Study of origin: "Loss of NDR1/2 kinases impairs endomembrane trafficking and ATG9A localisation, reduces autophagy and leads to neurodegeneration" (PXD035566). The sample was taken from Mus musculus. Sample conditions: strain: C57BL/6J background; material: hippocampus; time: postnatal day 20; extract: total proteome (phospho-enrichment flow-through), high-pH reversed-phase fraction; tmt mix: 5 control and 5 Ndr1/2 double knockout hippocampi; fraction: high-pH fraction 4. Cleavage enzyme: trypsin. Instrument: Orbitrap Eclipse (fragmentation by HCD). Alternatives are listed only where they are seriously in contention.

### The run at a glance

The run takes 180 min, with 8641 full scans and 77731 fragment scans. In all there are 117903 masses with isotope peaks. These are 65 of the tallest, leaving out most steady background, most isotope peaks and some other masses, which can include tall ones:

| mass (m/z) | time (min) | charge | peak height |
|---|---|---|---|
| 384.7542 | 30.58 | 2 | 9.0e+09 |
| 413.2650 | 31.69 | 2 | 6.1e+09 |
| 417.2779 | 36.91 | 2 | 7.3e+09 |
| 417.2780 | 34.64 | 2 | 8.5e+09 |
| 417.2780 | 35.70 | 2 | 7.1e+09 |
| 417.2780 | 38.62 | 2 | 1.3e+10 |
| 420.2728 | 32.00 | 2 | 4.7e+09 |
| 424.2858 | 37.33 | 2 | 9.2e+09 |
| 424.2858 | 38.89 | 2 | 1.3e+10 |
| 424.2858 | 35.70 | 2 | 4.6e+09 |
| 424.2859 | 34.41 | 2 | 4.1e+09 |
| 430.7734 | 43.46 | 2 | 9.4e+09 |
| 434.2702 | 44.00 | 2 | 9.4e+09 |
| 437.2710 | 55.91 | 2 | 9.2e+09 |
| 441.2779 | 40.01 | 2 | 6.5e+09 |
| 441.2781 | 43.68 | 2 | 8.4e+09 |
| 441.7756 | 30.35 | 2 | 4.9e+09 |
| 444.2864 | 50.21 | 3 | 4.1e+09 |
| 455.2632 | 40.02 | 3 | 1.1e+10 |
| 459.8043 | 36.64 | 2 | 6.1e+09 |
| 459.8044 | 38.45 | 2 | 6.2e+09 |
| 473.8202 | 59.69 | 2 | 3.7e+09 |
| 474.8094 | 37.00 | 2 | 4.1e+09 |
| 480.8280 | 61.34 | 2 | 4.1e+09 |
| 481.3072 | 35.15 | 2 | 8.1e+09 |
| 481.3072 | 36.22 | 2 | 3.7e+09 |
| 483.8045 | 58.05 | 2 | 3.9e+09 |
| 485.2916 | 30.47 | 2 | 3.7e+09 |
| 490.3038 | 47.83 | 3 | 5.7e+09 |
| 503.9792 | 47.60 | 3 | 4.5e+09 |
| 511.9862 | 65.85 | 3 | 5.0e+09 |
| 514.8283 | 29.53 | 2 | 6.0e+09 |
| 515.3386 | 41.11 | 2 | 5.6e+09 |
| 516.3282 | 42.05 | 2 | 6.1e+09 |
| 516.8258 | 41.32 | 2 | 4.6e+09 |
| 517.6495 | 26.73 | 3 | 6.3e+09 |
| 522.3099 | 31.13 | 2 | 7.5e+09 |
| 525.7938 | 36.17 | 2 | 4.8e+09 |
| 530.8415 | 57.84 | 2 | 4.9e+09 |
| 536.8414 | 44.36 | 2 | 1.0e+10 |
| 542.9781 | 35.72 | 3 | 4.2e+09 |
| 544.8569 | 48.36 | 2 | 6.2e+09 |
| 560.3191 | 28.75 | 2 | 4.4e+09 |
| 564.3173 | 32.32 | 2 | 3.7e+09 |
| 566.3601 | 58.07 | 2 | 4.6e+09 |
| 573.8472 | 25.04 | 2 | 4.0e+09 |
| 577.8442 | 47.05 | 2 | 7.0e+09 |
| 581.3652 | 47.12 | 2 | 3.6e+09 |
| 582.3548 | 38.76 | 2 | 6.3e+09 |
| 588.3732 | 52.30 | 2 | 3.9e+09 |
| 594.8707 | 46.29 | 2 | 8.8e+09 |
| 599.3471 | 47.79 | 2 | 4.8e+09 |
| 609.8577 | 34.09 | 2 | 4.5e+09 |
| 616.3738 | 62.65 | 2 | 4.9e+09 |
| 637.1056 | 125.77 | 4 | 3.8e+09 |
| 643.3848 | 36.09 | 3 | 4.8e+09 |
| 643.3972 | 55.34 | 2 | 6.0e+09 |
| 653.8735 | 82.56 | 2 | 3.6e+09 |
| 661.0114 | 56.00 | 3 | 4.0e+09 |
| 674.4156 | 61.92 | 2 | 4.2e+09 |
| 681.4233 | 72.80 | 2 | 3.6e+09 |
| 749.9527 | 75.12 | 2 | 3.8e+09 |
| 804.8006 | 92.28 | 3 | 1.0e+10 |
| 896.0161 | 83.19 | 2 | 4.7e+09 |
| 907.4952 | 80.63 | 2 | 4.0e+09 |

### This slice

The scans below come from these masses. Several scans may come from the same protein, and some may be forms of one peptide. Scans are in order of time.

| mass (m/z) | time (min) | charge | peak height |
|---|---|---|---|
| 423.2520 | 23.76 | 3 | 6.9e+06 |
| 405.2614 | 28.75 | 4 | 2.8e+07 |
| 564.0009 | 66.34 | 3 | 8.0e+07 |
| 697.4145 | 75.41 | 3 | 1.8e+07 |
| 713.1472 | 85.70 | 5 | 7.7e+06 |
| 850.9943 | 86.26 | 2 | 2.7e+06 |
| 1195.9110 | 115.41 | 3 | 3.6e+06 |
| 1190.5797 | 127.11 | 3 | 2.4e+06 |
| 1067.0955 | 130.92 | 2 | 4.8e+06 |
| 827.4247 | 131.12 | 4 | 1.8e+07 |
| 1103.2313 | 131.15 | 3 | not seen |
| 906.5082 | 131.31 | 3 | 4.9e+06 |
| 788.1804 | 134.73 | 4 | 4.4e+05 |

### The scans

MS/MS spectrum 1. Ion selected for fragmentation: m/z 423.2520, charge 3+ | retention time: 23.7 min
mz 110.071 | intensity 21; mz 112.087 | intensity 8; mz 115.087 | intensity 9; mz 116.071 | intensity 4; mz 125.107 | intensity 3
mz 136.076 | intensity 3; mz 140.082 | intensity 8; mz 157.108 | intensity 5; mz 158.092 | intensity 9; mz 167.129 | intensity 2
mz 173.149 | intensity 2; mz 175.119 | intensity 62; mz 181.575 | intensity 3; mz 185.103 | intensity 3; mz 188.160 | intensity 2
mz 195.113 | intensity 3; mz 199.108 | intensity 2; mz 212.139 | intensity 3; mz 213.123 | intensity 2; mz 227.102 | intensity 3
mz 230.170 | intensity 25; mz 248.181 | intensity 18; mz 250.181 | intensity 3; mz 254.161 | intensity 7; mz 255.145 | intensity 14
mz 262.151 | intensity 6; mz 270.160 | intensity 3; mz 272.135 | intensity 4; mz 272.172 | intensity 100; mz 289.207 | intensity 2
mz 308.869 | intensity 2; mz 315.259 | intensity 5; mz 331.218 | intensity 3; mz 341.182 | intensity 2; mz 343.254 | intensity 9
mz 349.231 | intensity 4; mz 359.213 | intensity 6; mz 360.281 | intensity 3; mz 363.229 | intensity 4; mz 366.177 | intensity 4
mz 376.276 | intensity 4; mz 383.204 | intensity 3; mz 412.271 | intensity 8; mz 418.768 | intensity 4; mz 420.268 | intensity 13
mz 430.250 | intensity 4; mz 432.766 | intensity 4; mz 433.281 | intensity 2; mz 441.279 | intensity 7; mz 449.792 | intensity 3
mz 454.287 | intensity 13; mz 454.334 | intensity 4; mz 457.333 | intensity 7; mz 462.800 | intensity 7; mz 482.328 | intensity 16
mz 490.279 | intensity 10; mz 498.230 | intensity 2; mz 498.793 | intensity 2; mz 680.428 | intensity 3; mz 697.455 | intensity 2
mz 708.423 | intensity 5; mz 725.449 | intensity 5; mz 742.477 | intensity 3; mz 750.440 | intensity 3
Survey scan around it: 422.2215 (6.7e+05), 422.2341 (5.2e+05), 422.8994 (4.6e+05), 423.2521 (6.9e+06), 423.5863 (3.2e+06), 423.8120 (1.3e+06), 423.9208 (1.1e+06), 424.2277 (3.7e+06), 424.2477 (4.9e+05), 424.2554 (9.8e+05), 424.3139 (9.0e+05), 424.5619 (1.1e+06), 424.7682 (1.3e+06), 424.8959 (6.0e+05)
Labelled peaks: 175.119 = y1 +R, 272.172 = y2 +P, 343.254 = b1 +[+229.1629]-L, 250.181 = b2^2+ +R, 725.449 = b4 +PE, 363.229 = b4^2+, 441.279 = b5^2+ +R, 498.793 = b6^2+ +D, 157.108 = y1-H2O, 158.092 = y1-NH3, 254.161 = y2-H2O, 255.145 = y2-NH3, 482.328 = b2-NH3, 708.423 = b4-NH3, 432.766 = b5-NH3^2+, 490.279 = b6-NH3^2+, 315.259 = a1, 697.455 = a4, 199.108 = internal PE-CO, 227.102 = internal PE, 272.135 = internal RD, 383.204 = internal RPE, 498.230 = internal PERD, 112.087 = immonium R-NH3, 230.170 = whole tag
Match: [+229.1629]-LRPERDPR
Match confidence: very high, 99%

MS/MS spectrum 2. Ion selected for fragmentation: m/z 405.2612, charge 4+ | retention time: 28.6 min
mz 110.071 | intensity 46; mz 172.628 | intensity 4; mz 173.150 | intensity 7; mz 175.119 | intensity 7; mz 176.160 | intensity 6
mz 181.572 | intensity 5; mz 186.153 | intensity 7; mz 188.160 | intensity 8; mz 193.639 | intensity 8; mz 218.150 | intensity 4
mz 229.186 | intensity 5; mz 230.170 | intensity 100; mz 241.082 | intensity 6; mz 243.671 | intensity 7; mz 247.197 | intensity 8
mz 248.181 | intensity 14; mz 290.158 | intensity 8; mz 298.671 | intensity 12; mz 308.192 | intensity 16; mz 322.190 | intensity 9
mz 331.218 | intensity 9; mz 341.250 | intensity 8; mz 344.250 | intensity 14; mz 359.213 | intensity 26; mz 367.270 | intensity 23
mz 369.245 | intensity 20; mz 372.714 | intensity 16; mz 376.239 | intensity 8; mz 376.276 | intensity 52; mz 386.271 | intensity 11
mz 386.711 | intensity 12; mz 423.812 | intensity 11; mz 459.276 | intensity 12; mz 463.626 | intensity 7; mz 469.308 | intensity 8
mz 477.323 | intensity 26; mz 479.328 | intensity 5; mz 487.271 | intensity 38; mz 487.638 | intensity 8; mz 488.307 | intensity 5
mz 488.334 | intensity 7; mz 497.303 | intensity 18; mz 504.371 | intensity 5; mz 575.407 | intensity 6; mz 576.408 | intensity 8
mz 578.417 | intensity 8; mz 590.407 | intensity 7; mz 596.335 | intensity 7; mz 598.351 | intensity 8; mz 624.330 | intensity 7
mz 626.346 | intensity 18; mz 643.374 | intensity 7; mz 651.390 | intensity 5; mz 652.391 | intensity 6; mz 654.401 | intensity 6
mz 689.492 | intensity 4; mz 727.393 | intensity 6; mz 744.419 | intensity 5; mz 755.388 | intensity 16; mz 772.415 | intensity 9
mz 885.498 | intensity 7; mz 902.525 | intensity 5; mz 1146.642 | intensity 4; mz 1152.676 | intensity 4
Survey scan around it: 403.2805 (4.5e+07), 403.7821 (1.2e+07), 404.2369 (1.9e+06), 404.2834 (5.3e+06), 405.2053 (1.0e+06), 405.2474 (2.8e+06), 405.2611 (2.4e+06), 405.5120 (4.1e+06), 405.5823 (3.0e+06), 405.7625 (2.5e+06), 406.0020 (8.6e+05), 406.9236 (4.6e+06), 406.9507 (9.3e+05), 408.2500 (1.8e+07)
Labelled peaks: 376.276 = y1 +K[+229.1629], 367.270 = y2^2+ +K[+229.1629], 423.812 = y3^2+ +L, 488.334 = y4^2+ +E, 386.271 = b1 +[+229.1629]-R, 193.639 = b1^2+, 643.374 = b3 +QE, 322.190 = b3^2+, 772.415 = b4 +E, 386.711 = b4^2+, 885.498 = b5 +L, 479.328 = y4-H2O^2+, 497.303 = b2-NH3, 626.346 = b3-NH3, 755.388 = b4-NH3, 744.419 = a4, 230.170 = whole tag
Match: [+229.1629]-RQEELK[+229.1629]K[+229.1629]
Match confidence: low, 50%
Next best: [+229.1629]-RQEEIK[+229.1629]K[+229.1629], low, 50%

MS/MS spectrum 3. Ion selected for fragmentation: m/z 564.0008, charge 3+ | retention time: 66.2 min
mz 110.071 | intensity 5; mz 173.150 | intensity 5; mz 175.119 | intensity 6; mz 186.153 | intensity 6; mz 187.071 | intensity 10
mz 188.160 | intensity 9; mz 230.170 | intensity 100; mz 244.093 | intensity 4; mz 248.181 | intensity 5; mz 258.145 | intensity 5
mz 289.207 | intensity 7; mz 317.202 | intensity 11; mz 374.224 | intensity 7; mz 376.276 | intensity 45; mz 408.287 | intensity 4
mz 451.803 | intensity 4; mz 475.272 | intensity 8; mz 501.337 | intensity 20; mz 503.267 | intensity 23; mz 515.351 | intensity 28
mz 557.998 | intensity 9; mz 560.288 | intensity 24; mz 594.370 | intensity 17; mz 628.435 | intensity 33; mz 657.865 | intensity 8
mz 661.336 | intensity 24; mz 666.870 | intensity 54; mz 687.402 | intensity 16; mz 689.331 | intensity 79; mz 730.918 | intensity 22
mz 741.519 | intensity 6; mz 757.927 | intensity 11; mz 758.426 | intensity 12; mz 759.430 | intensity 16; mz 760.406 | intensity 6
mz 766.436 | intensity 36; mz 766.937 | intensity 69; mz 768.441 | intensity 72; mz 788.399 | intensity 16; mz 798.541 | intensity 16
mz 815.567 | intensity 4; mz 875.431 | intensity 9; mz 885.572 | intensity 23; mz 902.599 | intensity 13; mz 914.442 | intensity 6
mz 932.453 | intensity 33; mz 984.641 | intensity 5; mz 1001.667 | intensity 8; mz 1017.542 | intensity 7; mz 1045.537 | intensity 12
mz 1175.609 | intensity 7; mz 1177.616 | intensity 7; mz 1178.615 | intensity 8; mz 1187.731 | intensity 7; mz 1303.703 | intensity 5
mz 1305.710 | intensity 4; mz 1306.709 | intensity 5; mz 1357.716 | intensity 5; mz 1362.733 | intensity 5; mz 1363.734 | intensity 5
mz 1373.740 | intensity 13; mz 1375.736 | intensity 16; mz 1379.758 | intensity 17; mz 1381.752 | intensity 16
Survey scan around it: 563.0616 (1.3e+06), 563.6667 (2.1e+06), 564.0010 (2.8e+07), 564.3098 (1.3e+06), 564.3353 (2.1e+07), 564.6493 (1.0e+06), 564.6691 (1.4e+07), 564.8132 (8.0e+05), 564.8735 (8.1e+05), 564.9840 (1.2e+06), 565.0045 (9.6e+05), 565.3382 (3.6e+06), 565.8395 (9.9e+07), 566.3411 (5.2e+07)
Labelled peaks: 376.276 = y1 +K[+229.1629], 815.567 = y5, 408.287 = y5^2+, 902.599 = y6 +S, 451.803 = y6^2+, 1001.667 = y7 +V, 501.337 = y7^2+, 1187.731 = y9 +GE, 594.370 = y9^2+, 687.402 = y11^2+ +GE, 317.202 = b1 +[+229.1629]-S, 374.224 = b2 +G, 503.267 = b3 +E, 560.288 = b4 +G, 689.331 = b5 +E, 788.399 = b6 +V, 875.431 = b7 +S, 932.453 = b8 +G, 1045.537 = b9 +L, 657.865 = b11^2+ +LR, 515.351 = y2-NH3, 628.435 = y3-NH3, 741.519 = y4-NH3, 798.541 = y5-NH3, 885.572 = y6-NH3, 984.641 = y7-NH3, 914.442 = b8-H2O, 289.207 = a1, 475.272 = a3, 661.336 = a5, 760.406 = a6, 1017.542 = a9, 557.998 = precursor-H2O^3+, 187.071 = internal GE, 244.093 = internal GEG, 258.145 = internal SGL, 230.170 = whole tag
Match: [+229.1629]-SGEGEVSGLLRK[+229.1629]
Match confidence: very high, 99%

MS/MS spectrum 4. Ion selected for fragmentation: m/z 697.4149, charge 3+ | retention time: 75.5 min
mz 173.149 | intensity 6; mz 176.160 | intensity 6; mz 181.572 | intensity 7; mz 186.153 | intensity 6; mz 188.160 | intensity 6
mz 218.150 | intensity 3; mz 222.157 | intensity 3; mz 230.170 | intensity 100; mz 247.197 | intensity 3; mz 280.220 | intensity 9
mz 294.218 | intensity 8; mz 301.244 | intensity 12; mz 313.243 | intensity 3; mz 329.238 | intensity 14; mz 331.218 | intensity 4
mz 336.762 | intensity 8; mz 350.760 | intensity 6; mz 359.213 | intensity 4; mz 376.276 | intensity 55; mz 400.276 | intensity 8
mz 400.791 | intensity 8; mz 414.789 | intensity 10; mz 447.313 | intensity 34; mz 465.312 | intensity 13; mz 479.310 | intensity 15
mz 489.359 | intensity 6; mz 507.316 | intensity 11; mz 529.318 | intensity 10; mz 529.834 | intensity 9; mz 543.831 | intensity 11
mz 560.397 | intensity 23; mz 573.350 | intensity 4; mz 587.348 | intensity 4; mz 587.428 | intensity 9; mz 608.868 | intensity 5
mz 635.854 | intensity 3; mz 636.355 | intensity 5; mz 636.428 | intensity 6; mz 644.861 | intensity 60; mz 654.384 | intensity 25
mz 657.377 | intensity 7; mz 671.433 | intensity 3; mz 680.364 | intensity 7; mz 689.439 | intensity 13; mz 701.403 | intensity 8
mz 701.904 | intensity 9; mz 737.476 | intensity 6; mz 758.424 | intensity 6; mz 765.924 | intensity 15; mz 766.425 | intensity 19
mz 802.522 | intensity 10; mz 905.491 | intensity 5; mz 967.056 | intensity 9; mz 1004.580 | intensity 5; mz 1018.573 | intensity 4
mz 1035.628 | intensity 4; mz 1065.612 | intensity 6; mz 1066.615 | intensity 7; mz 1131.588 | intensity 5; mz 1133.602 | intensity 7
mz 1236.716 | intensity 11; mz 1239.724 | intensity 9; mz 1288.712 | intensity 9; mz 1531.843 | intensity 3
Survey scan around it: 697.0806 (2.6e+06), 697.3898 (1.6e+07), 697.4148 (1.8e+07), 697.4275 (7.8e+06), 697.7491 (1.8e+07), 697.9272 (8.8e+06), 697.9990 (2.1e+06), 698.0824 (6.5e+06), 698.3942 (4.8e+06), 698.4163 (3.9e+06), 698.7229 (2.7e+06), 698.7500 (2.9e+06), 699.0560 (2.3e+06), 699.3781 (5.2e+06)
Labelled peaks: 376.276 = y1 +K[+229.1629], 447.313 = y2 +A, 560.397 = y3 +L, 689.439 = y4 +E, 802.522 = y5 +L, 1004.580 = y7 +SD, 587.428 = b1 +[+229.1629]-K[+229.1629], 294.218 = b1^2+, 350.760 = b2^2+ +L, 414.789 = b3^2+ +Q, 479.310 = b4^2+ +E, 543.831 = b5^2+ +E, 587.348 = b6^2+ +S, 1288.712 = b7 +D, 644.861 = b7^2+, 701.403 = b8^2+ +L, 765.924 = b9^2+ +E, 671.433 = y4-H2O, 635.854 = b7-H2O^2+, 230.170 = whole tag, 636.355 = b7-H2O^2+ M+1, 701.904 = b8^2+ M+1, 766.425 = b9^2+ M+1
Match: [+229.1629]-K[+229.1629]LQEESDLELAK[+229.1629]
Match confidence: very high, 99%
Apparently also in the isolation window: [+229.1629]-VAEQTFIK[+229.1629] [z=2] - 400.276 = b2, 489.359 = y2, 529.318 = b3, 636.428 = y3, 657.377 = b4, 737.476 = y4, 758.424 = b5, 905.491 = b6, 1018.573 = b7, 1065.612 = y7

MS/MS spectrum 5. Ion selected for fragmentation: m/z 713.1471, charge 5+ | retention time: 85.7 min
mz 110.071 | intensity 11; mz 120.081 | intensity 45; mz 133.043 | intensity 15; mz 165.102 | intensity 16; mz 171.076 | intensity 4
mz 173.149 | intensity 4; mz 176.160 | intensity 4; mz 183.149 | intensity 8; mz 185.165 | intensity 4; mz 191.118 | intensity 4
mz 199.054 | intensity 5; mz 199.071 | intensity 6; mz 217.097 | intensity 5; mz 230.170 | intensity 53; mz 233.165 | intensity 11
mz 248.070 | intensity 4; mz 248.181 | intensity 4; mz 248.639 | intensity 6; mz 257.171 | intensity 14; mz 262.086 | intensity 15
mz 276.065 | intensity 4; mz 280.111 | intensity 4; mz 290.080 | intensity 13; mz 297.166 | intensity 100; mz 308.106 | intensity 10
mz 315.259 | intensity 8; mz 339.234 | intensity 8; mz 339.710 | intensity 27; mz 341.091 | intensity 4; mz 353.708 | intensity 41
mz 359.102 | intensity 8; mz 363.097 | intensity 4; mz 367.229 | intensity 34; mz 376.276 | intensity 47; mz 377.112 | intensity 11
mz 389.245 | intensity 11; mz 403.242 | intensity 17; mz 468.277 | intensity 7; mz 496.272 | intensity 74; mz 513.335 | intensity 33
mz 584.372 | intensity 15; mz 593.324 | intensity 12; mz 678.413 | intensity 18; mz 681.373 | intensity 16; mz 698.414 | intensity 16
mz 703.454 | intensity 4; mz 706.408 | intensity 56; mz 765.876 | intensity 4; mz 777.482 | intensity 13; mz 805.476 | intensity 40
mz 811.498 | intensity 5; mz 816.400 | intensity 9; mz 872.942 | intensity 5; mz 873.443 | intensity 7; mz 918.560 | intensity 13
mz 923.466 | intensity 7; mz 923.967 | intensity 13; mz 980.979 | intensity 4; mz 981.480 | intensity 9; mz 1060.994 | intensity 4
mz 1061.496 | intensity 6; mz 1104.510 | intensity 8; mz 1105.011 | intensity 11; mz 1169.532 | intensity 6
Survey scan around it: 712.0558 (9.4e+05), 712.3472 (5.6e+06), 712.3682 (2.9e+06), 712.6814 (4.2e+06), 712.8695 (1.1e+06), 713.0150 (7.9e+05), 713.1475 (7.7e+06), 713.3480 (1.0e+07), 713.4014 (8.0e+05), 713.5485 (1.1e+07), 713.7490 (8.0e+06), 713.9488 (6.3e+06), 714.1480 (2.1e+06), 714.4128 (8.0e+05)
Labelled peaks: 376.276 = y1 +K[+229.1629], 513.335 = y2 +H, 257.171 = y2^2+, 584.372 = y3 +A, 698.414 = y4 +N, 811.498 = y5 +L, 765.876 = y10^2+, 816.400 = y11^2+ +T, 872.942 = y12^2+ +L, 923.466 = y13^2+ +T, 980.979 = y14^2+ +D, 1060.994 = y15^2+ +C[+57.0215], 1104.510 = y16^2+ +S, 367.229 = b1 +[+229.1629]-H, 496.272 = b2 +E, 248.639 = b2^2+, 593.324 = b3 +P, 297.166 = b3^2+, 706.408 = b4 +L, 353.708 = b4^2+, 805.476 = b5 +V, 403.242 = b5^2+, 918.560 = b6 +L, 339.234 = a1, 468.277 = a2, 678.413 = a4, 777.482 = a5, 248.070 = internal SC[+57.0215], 262.086 = internal TC[+57.0215], 276.065 = internal C[+57.0215]D, 280.111 = internal FC[+57.0215]-CO, 290.080 = internal C[+57.0215]E, 308.106 = internal FC[+57.0215], 359.102 = internal C[+57.0215]ES-H2O, 363.097 = internal SC[+57.0215]D, 377.112 = internal C[+57.0215]ES, 110.071 = immonium H, 120.081 = immonium F, 133.043 = immonium C(cam), 230.170 = whole tag, 873.443 = y12^2+ M+1, 923.967 = y13^2+ M+1, 981.480 = y14^2+ M+1, 1061.496 = y15^2+ M+1, 1105.011 = y16^2+ M+1
Match: [+229.1629]-HEPLVLFC[+57.0215]ESC[+57.0215]DTLTC[+57.0215]RDC[+57.0215]QLNAHK[+229.1629]
Match confidence: very high, 99%

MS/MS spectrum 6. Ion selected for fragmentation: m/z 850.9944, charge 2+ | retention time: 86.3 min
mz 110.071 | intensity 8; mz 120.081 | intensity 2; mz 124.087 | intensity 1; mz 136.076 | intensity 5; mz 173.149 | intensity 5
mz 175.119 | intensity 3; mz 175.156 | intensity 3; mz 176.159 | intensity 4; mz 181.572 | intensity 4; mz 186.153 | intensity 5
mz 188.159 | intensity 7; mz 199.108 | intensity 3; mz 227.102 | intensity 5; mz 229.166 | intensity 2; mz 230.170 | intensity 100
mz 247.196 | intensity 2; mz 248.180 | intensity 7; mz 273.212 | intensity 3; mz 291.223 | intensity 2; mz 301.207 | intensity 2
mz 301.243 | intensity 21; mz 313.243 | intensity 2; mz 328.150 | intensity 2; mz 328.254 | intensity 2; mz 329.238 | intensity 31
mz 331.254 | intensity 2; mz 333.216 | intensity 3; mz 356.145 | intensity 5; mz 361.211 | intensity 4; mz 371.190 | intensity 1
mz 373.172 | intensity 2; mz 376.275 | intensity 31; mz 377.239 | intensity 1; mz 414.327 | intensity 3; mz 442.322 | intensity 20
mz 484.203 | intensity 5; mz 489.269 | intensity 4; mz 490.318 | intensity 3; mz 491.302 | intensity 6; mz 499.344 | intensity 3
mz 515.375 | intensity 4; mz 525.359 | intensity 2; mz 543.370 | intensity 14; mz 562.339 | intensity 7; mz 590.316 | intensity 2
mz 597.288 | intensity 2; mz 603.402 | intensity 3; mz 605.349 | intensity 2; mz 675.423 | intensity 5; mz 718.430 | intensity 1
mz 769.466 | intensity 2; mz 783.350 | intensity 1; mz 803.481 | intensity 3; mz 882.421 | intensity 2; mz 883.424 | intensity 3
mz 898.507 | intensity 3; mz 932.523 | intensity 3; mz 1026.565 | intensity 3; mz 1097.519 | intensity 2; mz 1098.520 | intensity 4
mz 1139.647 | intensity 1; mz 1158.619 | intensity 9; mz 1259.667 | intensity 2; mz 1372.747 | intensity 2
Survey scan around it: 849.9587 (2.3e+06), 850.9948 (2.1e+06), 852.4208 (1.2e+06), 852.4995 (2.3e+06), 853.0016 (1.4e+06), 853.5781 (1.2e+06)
Labelled peaks: 376.275 = y1 +K[+229.1629], 491.302 = y2 +D, 562.339 = y3 +A, 675.423 = y4 +L, 803.481 = y5 +Q, 932.523 = y6 +E, 1158.619 = y8 +PE, 1259.667 = y9 +T, 1372.747 = y10 +L, 329.238 = b1 +[+229.1629]-V, 442.322 = b2 +L, 543.370 = b3 +T, 769.466 = b5 +PE, 898.507 = b6 +E, 1026.565 = b7 +Q, 1139.647 = b8 +L, 525.359 = b3-H2O, 301.243 = a1, 414.327 = a2, 515.375 = a3, 199.108 = internal TP, 227.102 = internal PE, 328.150 = internal TPE, 356.145 = internal PEE, 371.190 = internal EQL, 484.203 = internal PEEQ, 597.288 = internal PEEQL, 230.170 = whole tag
Match: [+229.1629]-VLTPEEQLADK[+229.1629]
Match confidence: very high, 99%
Apparently also in the isolation window: [+229.1629]-MQTYEVDLNK[+229.1629] [z=2] - 489.269 = b2, 490.318 = y2, 590.316 = b3, 603.402 = y3, 718.430 = y4, 882.421 = b5

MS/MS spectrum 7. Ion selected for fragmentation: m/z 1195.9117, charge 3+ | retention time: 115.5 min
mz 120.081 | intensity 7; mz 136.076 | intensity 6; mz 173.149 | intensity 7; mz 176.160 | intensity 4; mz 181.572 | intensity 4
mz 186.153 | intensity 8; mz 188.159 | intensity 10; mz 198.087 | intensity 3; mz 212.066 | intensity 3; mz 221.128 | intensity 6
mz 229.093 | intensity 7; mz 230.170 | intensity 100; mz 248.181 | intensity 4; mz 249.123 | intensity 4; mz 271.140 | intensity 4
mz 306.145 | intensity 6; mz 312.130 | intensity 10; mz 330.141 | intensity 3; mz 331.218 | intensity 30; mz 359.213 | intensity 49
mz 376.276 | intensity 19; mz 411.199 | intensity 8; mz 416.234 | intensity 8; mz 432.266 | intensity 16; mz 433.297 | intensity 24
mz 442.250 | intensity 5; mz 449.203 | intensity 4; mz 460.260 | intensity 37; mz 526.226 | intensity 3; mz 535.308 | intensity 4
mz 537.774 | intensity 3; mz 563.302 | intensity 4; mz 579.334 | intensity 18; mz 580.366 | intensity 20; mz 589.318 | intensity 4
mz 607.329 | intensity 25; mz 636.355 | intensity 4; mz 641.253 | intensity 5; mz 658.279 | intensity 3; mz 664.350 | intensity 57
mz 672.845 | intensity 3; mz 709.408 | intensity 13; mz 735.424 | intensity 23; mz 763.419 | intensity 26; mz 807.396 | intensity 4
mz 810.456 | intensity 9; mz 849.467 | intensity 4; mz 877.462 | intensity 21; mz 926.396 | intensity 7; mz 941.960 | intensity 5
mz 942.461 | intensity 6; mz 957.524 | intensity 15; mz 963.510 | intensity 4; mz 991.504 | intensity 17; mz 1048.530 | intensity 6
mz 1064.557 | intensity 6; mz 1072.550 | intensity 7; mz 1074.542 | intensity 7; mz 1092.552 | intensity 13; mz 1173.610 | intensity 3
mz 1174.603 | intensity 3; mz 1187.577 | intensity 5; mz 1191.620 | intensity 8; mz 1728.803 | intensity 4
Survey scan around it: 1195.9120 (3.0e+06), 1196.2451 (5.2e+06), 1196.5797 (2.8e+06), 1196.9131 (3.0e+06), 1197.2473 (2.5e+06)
Labelled peaks: 376.276 = y1 +K[+229.1629], 433.297 = y2 +G, 580.366 = y3 +F, 709.408 = y4 +E, 810.456 = y5 +T, 957.524 = y6 +F, 1072.550 = y7 +D, 1187.577 = y8 +D, 359.213 = b1 +[+229.1629]-E, 460.260 = b2 +T, 607.329 = b3 +F, 664.350 = b4 +G, 763.419 = b5 +V, 877.462 = b6 +N, 991.504 = b7 +N, 1092.552 = b8 +T, 1191.620 = b9 +V, 442.250 = b2-H2O, 589.318 = b3-H2O, 1074.542 = b8-H2O, 1173.610 = b9-H2O, 1174.603 = b9-NH3, 331.218 = a1, 432.266 = a2, 579.334 = a3, 636.355 = a4, 735.424 = a5, 849.467 = a6, 963.510 = a7, 1064.557 = a8, 221.128 = internal TF-CO, 229.093 = internal NN, 249.123 = internal TF, 271.140 = internal GVN, 306.145 = internal TFG, 312.130 = internal NNT-H2O, 330.141 = internal NNT, 449.203 = internal YGID, 658.279 = internal PSSRDD, 120.081 = immonium F, 136.076 = immonium Y, 230.170 = whole tag
Match: [+229.1629]-ETFGVNNTVYGIDAM[+15.9949]NPSSRDDFTEFGK[+229.1629]
Match confidence: very high, 99%

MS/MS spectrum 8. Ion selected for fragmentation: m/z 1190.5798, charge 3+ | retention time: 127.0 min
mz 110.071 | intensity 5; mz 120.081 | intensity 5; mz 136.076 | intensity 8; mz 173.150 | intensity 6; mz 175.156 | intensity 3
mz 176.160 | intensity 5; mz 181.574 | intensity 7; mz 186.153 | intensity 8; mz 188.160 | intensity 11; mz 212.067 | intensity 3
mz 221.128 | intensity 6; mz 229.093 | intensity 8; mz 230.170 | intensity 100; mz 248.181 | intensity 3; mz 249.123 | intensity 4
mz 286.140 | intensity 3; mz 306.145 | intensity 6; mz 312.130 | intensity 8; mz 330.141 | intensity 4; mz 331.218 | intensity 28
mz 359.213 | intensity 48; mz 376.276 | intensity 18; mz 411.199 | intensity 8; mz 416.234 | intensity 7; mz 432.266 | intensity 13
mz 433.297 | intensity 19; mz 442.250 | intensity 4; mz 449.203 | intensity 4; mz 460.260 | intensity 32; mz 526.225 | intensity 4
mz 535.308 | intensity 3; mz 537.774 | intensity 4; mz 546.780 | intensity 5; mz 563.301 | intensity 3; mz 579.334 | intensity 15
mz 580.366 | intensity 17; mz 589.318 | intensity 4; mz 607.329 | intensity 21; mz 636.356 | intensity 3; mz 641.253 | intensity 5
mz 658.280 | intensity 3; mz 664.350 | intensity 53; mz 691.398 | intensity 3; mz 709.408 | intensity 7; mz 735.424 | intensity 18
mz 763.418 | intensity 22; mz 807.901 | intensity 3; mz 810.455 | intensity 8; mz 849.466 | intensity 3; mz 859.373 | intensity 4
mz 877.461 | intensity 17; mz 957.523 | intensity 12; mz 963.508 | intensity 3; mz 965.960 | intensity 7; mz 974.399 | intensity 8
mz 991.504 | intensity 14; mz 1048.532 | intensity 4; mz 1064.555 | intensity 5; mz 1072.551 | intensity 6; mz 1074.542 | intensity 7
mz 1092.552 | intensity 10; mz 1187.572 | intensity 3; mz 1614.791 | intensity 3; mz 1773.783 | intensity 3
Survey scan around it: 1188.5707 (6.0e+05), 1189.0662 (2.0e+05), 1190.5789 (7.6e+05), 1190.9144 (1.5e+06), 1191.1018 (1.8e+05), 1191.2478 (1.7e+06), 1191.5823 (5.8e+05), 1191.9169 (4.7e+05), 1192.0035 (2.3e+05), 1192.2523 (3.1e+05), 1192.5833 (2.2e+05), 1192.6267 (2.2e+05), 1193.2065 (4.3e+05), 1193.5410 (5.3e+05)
Compared with scan 7, the neutral mass is about 16.00 Da lighter. Recurring here: that scan's y1, y2, y3, y4, y5, y6, y7 and y8.
Labelled peaks: 376.276 = y1 +K[+229.1629], 433.297 = y2 +G, 580.366 = y3 +F, 709.408 = y4 +E, 810.455 = y5 +T, 957.523 = y6 +F, 1072.551 = y7 +D, 1187.572 = y8 +D, 1614.791 = y12, 807.901 = y12^2+, 965.960 = y15^2+ +AMN, 359.213 = b1 +[+229.1629]-E, 460.260 = b2 +T, 607.329 = b3 +F, 664.350 = b4 +G, 763.418 = b5 +V, 877.461 = b6 +N, 991.504 = b7 +N, 1092.552 = b8 +T, 691.398 = y4-H2O, 442.250 = b2-H2O, 589.318 = b3-H2O, 1074.542 = b8-H2O, 331.218 = a1, 432.266 = a2, 579.334 = a3, 636.356 = a4, 735.424 = a5, 849.466 = a6, 963.508 = a7, 1064.555 = a8, 221.128 = internal TF-CO, 229.093 = internal NN, 249.123 = internal TF, 286.140 = internal GID, 306.145 = internal TFG, 312.130 = internal NNT-H2O, 330.141 = internal NNT, 449.203 = internal YGID, 658.280 = internal PSSRDD, 120.081 = immonium F, 136.076 = immonium Y, 230.170 = whole tag
Match: [+229.1629]-ETFGVNNTVYGIDAMNPSSRDDFTEFGK[+229.1629]
Match confidence: very high, 99%

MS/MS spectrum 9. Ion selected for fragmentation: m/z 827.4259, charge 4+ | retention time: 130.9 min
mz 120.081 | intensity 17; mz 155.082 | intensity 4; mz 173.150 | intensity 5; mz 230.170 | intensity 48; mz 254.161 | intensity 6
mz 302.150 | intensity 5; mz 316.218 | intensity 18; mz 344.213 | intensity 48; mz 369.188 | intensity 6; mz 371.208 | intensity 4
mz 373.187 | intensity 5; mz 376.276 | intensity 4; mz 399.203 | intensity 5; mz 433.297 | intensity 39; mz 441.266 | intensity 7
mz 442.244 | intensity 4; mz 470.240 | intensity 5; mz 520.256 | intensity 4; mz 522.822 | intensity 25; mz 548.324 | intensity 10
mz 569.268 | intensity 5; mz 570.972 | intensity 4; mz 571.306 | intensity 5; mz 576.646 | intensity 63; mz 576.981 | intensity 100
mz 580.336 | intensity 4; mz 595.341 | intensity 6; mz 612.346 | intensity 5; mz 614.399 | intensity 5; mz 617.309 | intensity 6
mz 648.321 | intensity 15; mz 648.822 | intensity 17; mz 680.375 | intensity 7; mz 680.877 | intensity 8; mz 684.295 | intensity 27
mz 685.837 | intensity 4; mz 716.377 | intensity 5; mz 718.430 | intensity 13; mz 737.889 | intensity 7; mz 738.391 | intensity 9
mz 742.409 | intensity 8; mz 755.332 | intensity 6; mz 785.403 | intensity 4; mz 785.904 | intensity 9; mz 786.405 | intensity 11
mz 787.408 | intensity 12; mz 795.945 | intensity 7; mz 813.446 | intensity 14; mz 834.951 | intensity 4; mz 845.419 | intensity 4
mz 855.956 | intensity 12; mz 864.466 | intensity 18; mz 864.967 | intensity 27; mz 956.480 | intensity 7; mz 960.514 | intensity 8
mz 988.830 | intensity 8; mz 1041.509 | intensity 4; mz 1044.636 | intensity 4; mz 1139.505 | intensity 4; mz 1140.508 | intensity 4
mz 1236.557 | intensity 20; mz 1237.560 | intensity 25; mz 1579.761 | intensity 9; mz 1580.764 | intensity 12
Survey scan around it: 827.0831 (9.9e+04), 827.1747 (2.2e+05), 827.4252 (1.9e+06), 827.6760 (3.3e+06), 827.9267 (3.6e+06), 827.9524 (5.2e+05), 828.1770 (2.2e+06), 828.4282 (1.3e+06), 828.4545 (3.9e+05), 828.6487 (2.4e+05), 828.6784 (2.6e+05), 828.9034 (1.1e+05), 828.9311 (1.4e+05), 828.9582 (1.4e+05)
Labelled peaks: 376.276 = y1 +K[+229.1629], 433.297 = y2 +G, 548.324 = y3 +D, 718.430 = y5 +GL, 1044.636 = y8 +AVR, 522.822 = y8^2+, 580.336 = y9^2+ +D, 680.375 = y11^2+ +AE, 737.889 = y12^2+ +D, 864.466 = y14^2+ +PR, 576.646 = y14^3+, 344.213 = b1 +[+229.1629]-N, 441.266 = b2 +P, 595.341 = b4 +PG, 742.409 = b5 +F, 813.446 = b6 +A, 960.514 = b7 +F, 1579.761 = b12, 855.956 = y14-NH3^2+, 316.218 = a1, 155.082 = internal PG, 254.161 = internal PR, 302.150 = internal PGF, 369.188 = internal DPR, 373.187 = internal PGFA, 399.203 = internal PPGF, 442.244 = internal DAVR, 470.240 = internal PPGFA, 520.256 = internal PGFAF, 569.268 = internal PRDAE, 617.309 = internal PPGFAF, 684.295 = internal PRDAED, 120.081 = immonium F, 230.170 = whole tag, 576.981 = y14^3+ M+1, 680.877 = y11^2+ M+1, 738.391 = y12^2+ M+1, 864.967 = y14^2+ M+1, 1580.764 = b12 M+1
Match: [+229.1629]-NPPGFAFVEFEDPRDAEDAVRGLDGK[+229.1629]
Match confidence: very high, 99%

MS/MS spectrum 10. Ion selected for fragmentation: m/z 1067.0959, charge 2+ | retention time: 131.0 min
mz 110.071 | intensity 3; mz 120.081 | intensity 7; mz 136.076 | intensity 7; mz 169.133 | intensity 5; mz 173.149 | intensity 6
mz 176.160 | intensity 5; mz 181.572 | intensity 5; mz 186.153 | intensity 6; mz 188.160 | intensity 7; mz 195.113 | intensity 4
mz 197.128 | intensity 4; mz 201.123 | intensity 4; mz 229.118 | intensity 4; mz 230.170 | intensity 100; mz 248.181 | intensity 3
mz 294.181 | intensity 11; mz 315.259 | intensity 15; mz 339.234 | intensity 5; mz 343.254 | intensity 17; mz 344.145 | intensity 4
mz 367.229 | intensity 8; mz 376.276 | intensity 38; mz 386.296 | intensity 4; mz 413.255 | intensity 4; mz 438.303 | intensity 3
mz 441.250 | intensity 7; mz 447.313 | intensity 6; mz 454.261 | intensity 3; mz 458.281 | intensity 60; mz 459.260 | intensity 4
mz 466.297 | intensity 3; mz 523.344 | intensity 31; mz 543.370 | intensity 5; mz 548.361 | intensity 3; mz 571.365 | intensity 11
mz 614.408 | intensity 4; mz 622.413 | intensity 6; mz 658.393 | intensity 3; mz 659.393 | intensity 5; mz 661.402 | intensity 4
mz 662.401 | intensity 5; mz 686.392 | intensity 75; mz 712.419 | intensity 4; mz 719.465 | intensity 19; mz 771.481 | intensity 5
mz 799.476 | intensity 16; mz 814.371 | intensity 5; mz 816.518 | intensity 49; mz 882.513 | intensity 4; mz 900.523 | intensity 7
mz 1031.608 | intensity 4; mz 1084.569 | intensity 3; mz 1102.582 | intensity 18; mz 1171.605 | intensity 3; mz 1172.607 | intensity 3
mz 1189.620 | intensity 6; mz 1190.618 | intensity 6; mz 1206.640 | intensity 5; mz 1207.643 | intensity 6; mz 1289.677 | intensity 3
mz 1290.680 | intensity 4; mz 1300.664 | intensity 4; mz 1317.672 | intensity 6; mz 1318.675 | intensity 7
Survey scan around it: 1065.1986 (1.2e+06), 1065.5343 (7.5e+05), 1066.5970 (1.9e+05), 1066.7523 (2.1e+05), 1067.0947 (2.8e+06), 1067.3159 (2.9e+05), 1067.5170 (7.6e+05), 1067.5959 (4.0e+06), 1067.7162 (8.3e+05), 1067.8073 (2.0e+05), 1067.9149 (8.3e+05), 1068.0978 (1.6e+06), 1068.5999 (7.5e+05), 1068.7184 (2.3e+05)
Labelled peaks: 376.276 = y1 +K[+229.1629], 523.344 = y2 +F, 622.413 = y3 +V, 719.465 = y4 +P, 816.518 = y5 +P, 1031.608 = y7 +SQ, 343.254 = b1 +[+229.1629]-L, 458.281 = b2 +D, 571.365 = b3 +L, 686.392 = b4 +D, 799.476 = b5 +L, 900.523 = b6 +T, 1102.582 = b8 +SD, 1189.620 = b9 +S, 1317.672 = b10 +Q, 882.513 = b6-H2O, 1084.569 = b8-H2O, 1171.605 = b9-H2O, 315.259 = a1, 543.370 = a3, 658.393 = a4, 771.481 = a5, 1289.677 = a10, 169.133 = internal PV-CO, 195.113 = internal PP, 197.128 = internal PV, 201.123 = internal DL-CO, 229.118 = internal DL, 294.181 = internal PPV, 344.145 = internal DLD, 441.250 = internal PPVF, 120.081 = immonium F, 230.170 = whole tag, 1172.607 = b9-H2O M+1, 1190.618 = b9 M+1, 1290.680 = a10 M+1, 1318.675 = b10 M+1
Match: [+229.1629]-LDLDLTSDSQPPVFK[+229.1629]
Match confidence: very high, 99%

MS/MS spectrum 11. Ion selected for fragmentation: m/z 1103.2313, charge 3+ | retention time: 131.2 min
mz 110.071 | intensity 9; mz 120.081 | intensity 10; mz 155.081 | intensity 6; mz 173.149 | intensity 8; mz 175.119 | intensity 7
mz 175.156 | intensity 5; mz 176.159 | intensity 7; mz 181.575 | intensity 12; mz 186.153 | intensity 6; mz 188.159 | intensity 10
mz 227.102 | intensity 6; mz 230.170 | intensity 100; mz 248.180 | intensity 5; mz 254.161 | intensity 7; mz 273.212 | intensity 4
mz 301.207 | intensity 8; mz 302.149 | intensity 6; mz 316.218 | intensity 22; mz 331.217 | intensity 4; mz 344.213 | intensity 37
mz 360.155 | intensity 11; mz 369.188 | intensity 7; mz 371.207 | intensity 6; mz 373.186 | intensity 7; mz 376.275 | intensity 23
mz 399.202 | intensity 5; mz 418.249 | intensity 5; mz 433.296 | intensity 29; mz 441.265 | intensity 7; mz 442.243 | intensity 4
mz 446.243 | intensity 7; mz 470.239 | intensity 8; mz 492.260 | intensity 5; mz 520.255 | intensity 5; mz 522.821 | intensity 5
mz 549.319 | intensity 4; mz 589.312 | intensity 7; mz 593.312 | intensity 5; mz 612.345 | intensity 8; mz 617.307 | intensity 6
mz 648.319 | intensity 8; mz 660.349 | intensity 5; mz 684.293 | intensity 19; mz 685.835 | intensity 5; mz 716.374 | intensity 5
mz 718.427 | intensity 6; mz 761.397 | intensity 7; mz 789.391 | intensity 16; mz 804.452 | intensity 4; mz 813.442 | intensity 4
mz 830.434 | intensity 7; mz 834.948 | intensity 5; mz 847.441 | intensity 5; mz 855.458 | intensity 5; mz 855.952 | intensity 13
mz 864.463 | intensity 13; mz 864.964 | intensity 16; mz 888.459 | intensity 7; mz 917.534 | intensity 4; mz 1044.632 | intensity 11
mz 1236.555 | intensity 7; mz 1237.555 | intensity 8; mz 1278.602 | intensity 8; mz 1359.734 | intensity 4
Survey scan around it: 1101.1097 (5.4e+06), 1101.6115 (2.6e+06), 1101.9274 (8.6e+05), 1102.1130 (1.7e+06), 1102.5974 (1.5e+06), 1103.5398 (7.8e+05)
Labelled peaks: 376.275 = y1 +K[+229.1629], 433.296 = y2 +G, 718.427 = y5 +GLD, 1044.632 = y8 +AVR, 522.821 = y8^2+, 1359.734 = y11 +AED, 864.463 = y14^2+ +PRD, 344.213 = b1 +[+229.1629]-N, 441.265 = b2 +P, 813.442 = b6, 855.458 = y14-H2O^2+, 855.952 = y14-NH3^2+, 316.218 = a1, 302.149 = internal PGF, 369.188 = internal DPR, 373.186 = internal PGFA, 399.202 = internal PPGF, 470.239 = internal PPGFA, 520.255 = internal PGFAF, 617.307 = internal PPGFAF, 684.293 = internal PRDAED, 120.081 = immonium F, 230.170 = whole tag, 864.964 = y14^2+ M+1
Match: [+229.1629]-NPPGFAFVEFEDPRDAEDAVRGLDGK[+229.1629] with an M+1 precursor
Match confidence: high, 90%

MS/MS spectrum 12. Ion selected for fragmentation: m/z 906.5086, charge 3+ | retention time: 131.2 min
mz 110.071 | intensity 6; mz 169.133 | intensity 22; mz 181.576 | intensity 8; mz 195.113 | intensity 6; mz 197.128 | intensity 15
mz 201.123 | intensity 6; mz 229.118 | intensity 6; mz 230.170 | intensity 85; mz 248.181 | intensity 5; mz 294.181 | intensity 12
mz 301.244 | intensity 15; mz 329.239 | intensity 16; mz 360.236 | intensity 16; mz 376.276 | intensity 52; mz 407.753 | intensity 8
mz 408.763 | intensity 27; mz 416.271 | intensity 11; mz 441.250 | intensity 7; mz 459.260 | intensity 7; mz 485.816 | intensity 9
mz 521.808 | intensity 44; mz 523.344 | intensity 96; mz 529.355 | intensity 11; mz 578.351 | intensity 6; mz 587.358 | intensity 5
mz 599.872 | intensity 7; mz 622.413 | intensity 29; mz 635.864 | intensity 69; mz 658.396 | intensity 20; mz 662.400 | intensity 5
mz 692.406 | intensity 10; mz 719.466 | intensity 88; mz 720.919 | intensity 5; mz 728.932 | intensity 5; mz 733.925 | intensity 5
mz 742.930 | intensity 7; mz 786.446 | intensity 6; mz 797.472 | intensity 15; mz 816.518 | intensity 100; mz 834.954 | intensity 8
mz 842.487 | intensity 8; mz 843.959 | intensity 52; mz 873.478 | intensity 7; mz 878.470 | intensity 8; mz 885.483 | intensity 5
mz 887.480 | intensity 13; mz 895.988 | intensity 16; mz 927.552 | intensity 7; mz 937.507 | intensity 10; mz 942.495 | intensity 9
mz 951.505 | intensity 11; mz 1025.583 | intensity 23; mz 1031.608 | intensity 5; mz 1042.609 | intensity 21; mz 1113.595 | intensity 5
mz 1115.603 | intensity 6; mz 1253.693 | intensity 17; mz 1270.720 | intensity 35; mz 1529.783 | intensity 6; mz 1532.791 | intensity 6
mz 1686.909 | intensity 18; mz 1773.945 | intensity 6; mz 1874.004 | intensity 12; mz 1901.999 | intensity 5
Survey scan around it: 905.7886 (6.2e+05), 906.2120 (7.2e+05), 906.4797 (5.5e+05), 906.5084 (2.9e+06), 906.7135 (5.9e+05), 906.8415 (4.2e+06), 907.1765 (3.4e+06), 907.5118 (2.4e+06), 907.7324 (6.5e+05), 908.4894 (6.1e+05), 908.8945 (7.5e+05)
Against scan 10, this peptide measures about 584.33 Da heavier. The peaks in common include scan 10's y1, y2, y3, y4, y5 and y7. Moved by the same mass: scan 10's b2 to 1042.609 (b7 here), b4 to 1270.720 (b9 here), b8 to 1686.909 (b13 here), b9 to 1773.945 (b14 here), b10 to 1901.999 (b15 here).
Labelled peaks: 376.276 = y1 +K[+229.1629], 523.344 = y2 +F, 622.413 = y3 +V, 719.466 = y4 +P, 360.236 = y4^2+, 816.518 = y5 +P, 408.763 = y5^2+, 1031.608 = y7 +SQ, 329.239 = b1 +[+229.1629]-V, 416.271 = b2 +S, 529.355 = b3 +L, 658.396 = b4 +E, 407.753 = b5^2+ +R, 1042.609 = b7 +LD, 521.808 = b7^2+, 578.351 = b8^2+ +L, 1270.720 = b9 +D, 635.864 = b9^2+, 692.406 = b10^2+ +L, 742.930 = b11^2+ +T, 786.446 = b12^2+ +S, 1686.909 = b13 +D, 843.959 = b13^2+, 1773.945 = b14 +S, 887.480 = b14^2+, 1901.999 = b15 +Q, 951.505 = b15^2+, 927.552 = y6-NH3, 797.472 = b5-NH3, 1025.583 = b7-NH3, 1253.693 = b9-NH3, 733.925 = b11-H2O^2+, 834.954 = b13-H2O^2+, 878.470 = b14-H2O^2+, 942.495 = b15-H2O^2+, 301.244 = a1, 1874.004 = a15, 169.133 = internal PV-CO, 195.113 = internal PP, 197.128 = internal PV, 201.123 = internal SL, 229.118 = internal LD, 294.181 = internal PPV, 441.250 = internal PPVF, 230.170 = whole tag
Match: [+229.1629]-VSLERLDLDLTSDSQPPVFK[+229.1629]
Match confidence: very high, 99%

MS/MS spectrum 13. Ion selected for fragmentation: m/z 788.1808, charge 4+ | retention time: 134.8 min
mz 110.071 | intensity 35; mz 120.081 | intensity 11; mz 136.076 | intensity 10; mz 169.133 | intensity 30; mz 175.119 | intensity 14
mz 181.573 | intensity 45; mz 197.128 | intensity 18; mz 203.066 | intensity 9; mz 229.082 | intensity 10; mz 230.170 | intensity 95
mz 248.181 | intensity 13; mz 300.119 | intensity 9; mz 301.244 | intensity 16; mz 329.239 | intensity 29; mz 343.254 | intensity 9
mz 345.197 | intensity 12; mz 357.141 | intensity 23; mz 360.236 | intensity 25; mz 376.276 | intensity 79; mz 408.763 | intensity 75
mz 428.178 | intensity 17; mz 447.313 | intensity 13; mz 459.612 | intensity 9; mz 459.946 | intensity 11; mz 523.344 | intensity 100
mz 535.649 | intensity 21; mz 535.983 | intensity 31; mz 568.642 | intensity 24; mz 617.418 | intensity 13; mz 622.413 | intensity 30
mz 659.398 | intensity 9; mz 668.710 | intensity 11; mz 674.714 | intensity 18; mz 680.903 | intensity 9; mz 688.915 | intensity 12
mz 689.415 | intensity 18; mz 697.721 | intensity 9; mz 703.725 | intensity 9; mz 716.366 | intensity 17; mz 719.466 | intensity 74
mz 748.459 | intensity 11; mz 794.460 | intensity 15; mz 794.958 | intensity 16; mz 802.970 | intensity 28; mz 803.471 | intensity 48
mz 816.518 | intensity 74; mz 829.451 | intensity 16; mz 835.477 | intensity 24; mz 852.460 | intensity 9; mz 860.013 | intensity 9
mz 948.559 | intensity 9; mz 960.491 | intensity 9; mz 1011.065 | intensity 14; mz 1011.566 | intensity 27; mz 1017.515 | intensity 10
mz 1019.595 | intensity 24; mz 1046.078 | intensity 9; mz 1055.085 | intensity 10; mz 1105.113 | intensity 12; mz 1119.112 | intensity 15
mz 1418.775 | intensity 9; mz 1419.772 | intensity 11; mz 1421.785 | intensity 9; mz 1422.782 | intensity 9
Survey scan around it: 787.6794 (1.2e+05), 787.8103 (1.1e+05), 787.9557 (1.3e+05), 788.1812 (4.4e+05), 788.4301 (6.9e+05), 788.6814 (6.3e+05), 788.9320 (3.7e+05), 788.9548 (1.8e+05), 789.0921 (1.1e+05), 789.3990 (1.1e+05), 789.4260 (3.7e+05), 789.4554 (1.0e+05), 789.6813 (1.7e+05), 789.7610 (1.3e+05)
Compared with scan 12, this peptide measures about 432.19 Da heavier. Recurring here: scan 12's b1, y1, y2, y3, y4, y4^2+, y5 and y5^2+.
Labelled peaks: 376.276 = y1 +K[+229.1629], 523.344 = y2 +F, 622.413 = y3 +V, 719.466 = y4 +P, 360.236 = y4^2+, 816.518 = y5 +P, 408.763 = y5^2+, 329.239 = b1 +[+229.1629]-V, 829.451 = y13-H2O^2+, 688.915 = b10-H3PO4^2+, 802.970 = b12-H3PO4^2+, 1011.065 = b16-H3PO4^2+, 301.244 = a1, 169.133 = internal PV-CO, 197.128 = internal PV, 203.066 = internal SD, 428.178 = internal DSQP, 120.081 = immonium F, 230.170 = whole tag, 689.415 = b10-H3PO4^2+ M+1, 803.471 = b12-H3PO4^2+ M+1, 1011.566 = b16-H3PO4^2+ M+1
Match: [+229.1629]-VPRVS[+79.9663]LERLDLDLTSDSQPPVFK[+229.1629]
Match confidence: moderate, 70%
Next best: none of these, very low, 30%

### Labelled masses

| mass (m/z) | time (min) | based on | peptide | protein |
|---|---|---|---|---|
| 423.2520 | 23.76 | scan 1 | [+229.1629]-LRPERDPR | Trim28 |
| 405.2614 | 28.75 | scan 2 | [+229.1629]-RQEELK[+229.1629]K[+229.1629] (I or L uncertain) | Eif3j1 (or a close relative) |
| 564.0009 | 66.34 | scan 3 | [+229.1629]-SGEGEVSGLLRK[+229.1629] | Trim28 |
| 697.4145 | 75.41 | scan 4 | [+229.1629]-K[+229.1629]LQEESDLELAK[+229.1629] | Eif3j1 (or a close relative) |
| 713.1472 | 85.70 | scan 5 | [+229.1629]-HEPLVLFC[+57.0215]ESC[+57.0215]DTLTC[+57.0215]RDC[+57.0215]QLNAHK[+229.1629] | Trim28 |
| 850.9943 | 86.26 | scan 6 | [+229.1629]-VLTPEEQLADK[+229.1629] | Eif3j1 (or a close relative) |
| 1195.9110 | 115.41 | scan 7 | [+229.1629]-ETFGVNNTVYGIDAM[+15.9949]NPSSRDDFTEFGK[+229.1629] | Eif3j1 (or a close relative) |
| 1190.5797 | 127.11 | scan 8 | [+229.1629]-ETFGVNNTVYGIDAMNPSSRDDFTEFGK[+229.1629] | Eif3j1 (or a close relative) |
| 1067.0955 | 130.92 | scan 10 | [+229.1629]-LDLDLTSDSQPPVFK[+229.1629] | Trim28 |
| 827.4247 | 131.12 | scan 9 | [+229.1629]-NPPGFAFVEFEDPRDAEDAVRGLDGK[+229.1629] | Srsf7 |
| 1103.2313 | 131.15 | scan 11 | [+229.1629]-NPPGFAFVEFEDPRDAEDAVRGLDGK[+229.1629] with an M+1 precursor | Srsf7 |
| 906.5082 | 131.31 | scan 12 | [+229.1629]-VSLERLDLDLTSDSQPPVFK[+229.1629] | Trim28 |
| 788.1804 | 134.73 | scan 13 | [+229.1629]-VPRVS[+79.9663]LERLDLDLTSDSQPPVFK[+229.1629] (uncertain) | Trim28, if the peptide is right |

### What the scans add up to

- Scans 1, 3, 5, 10 and 12: 5 peptides of Transcription intermediary factor 1-beta (Trim28, Q62318). These scans cover residues 73-80, 215-239, 473-484 and 488-507 of its 834 residues. Scan 13 may belong here too.
- Scans 2, 4, 6, 7 and 8: 4 peptides of Eukaryotic translation initiation factor 3 subunit J-A (Eif3j1, Q3UGC7). These scans cover residues 94-100, 110-120 and 125-164 of its 261 residues. Each could also come from a close relative.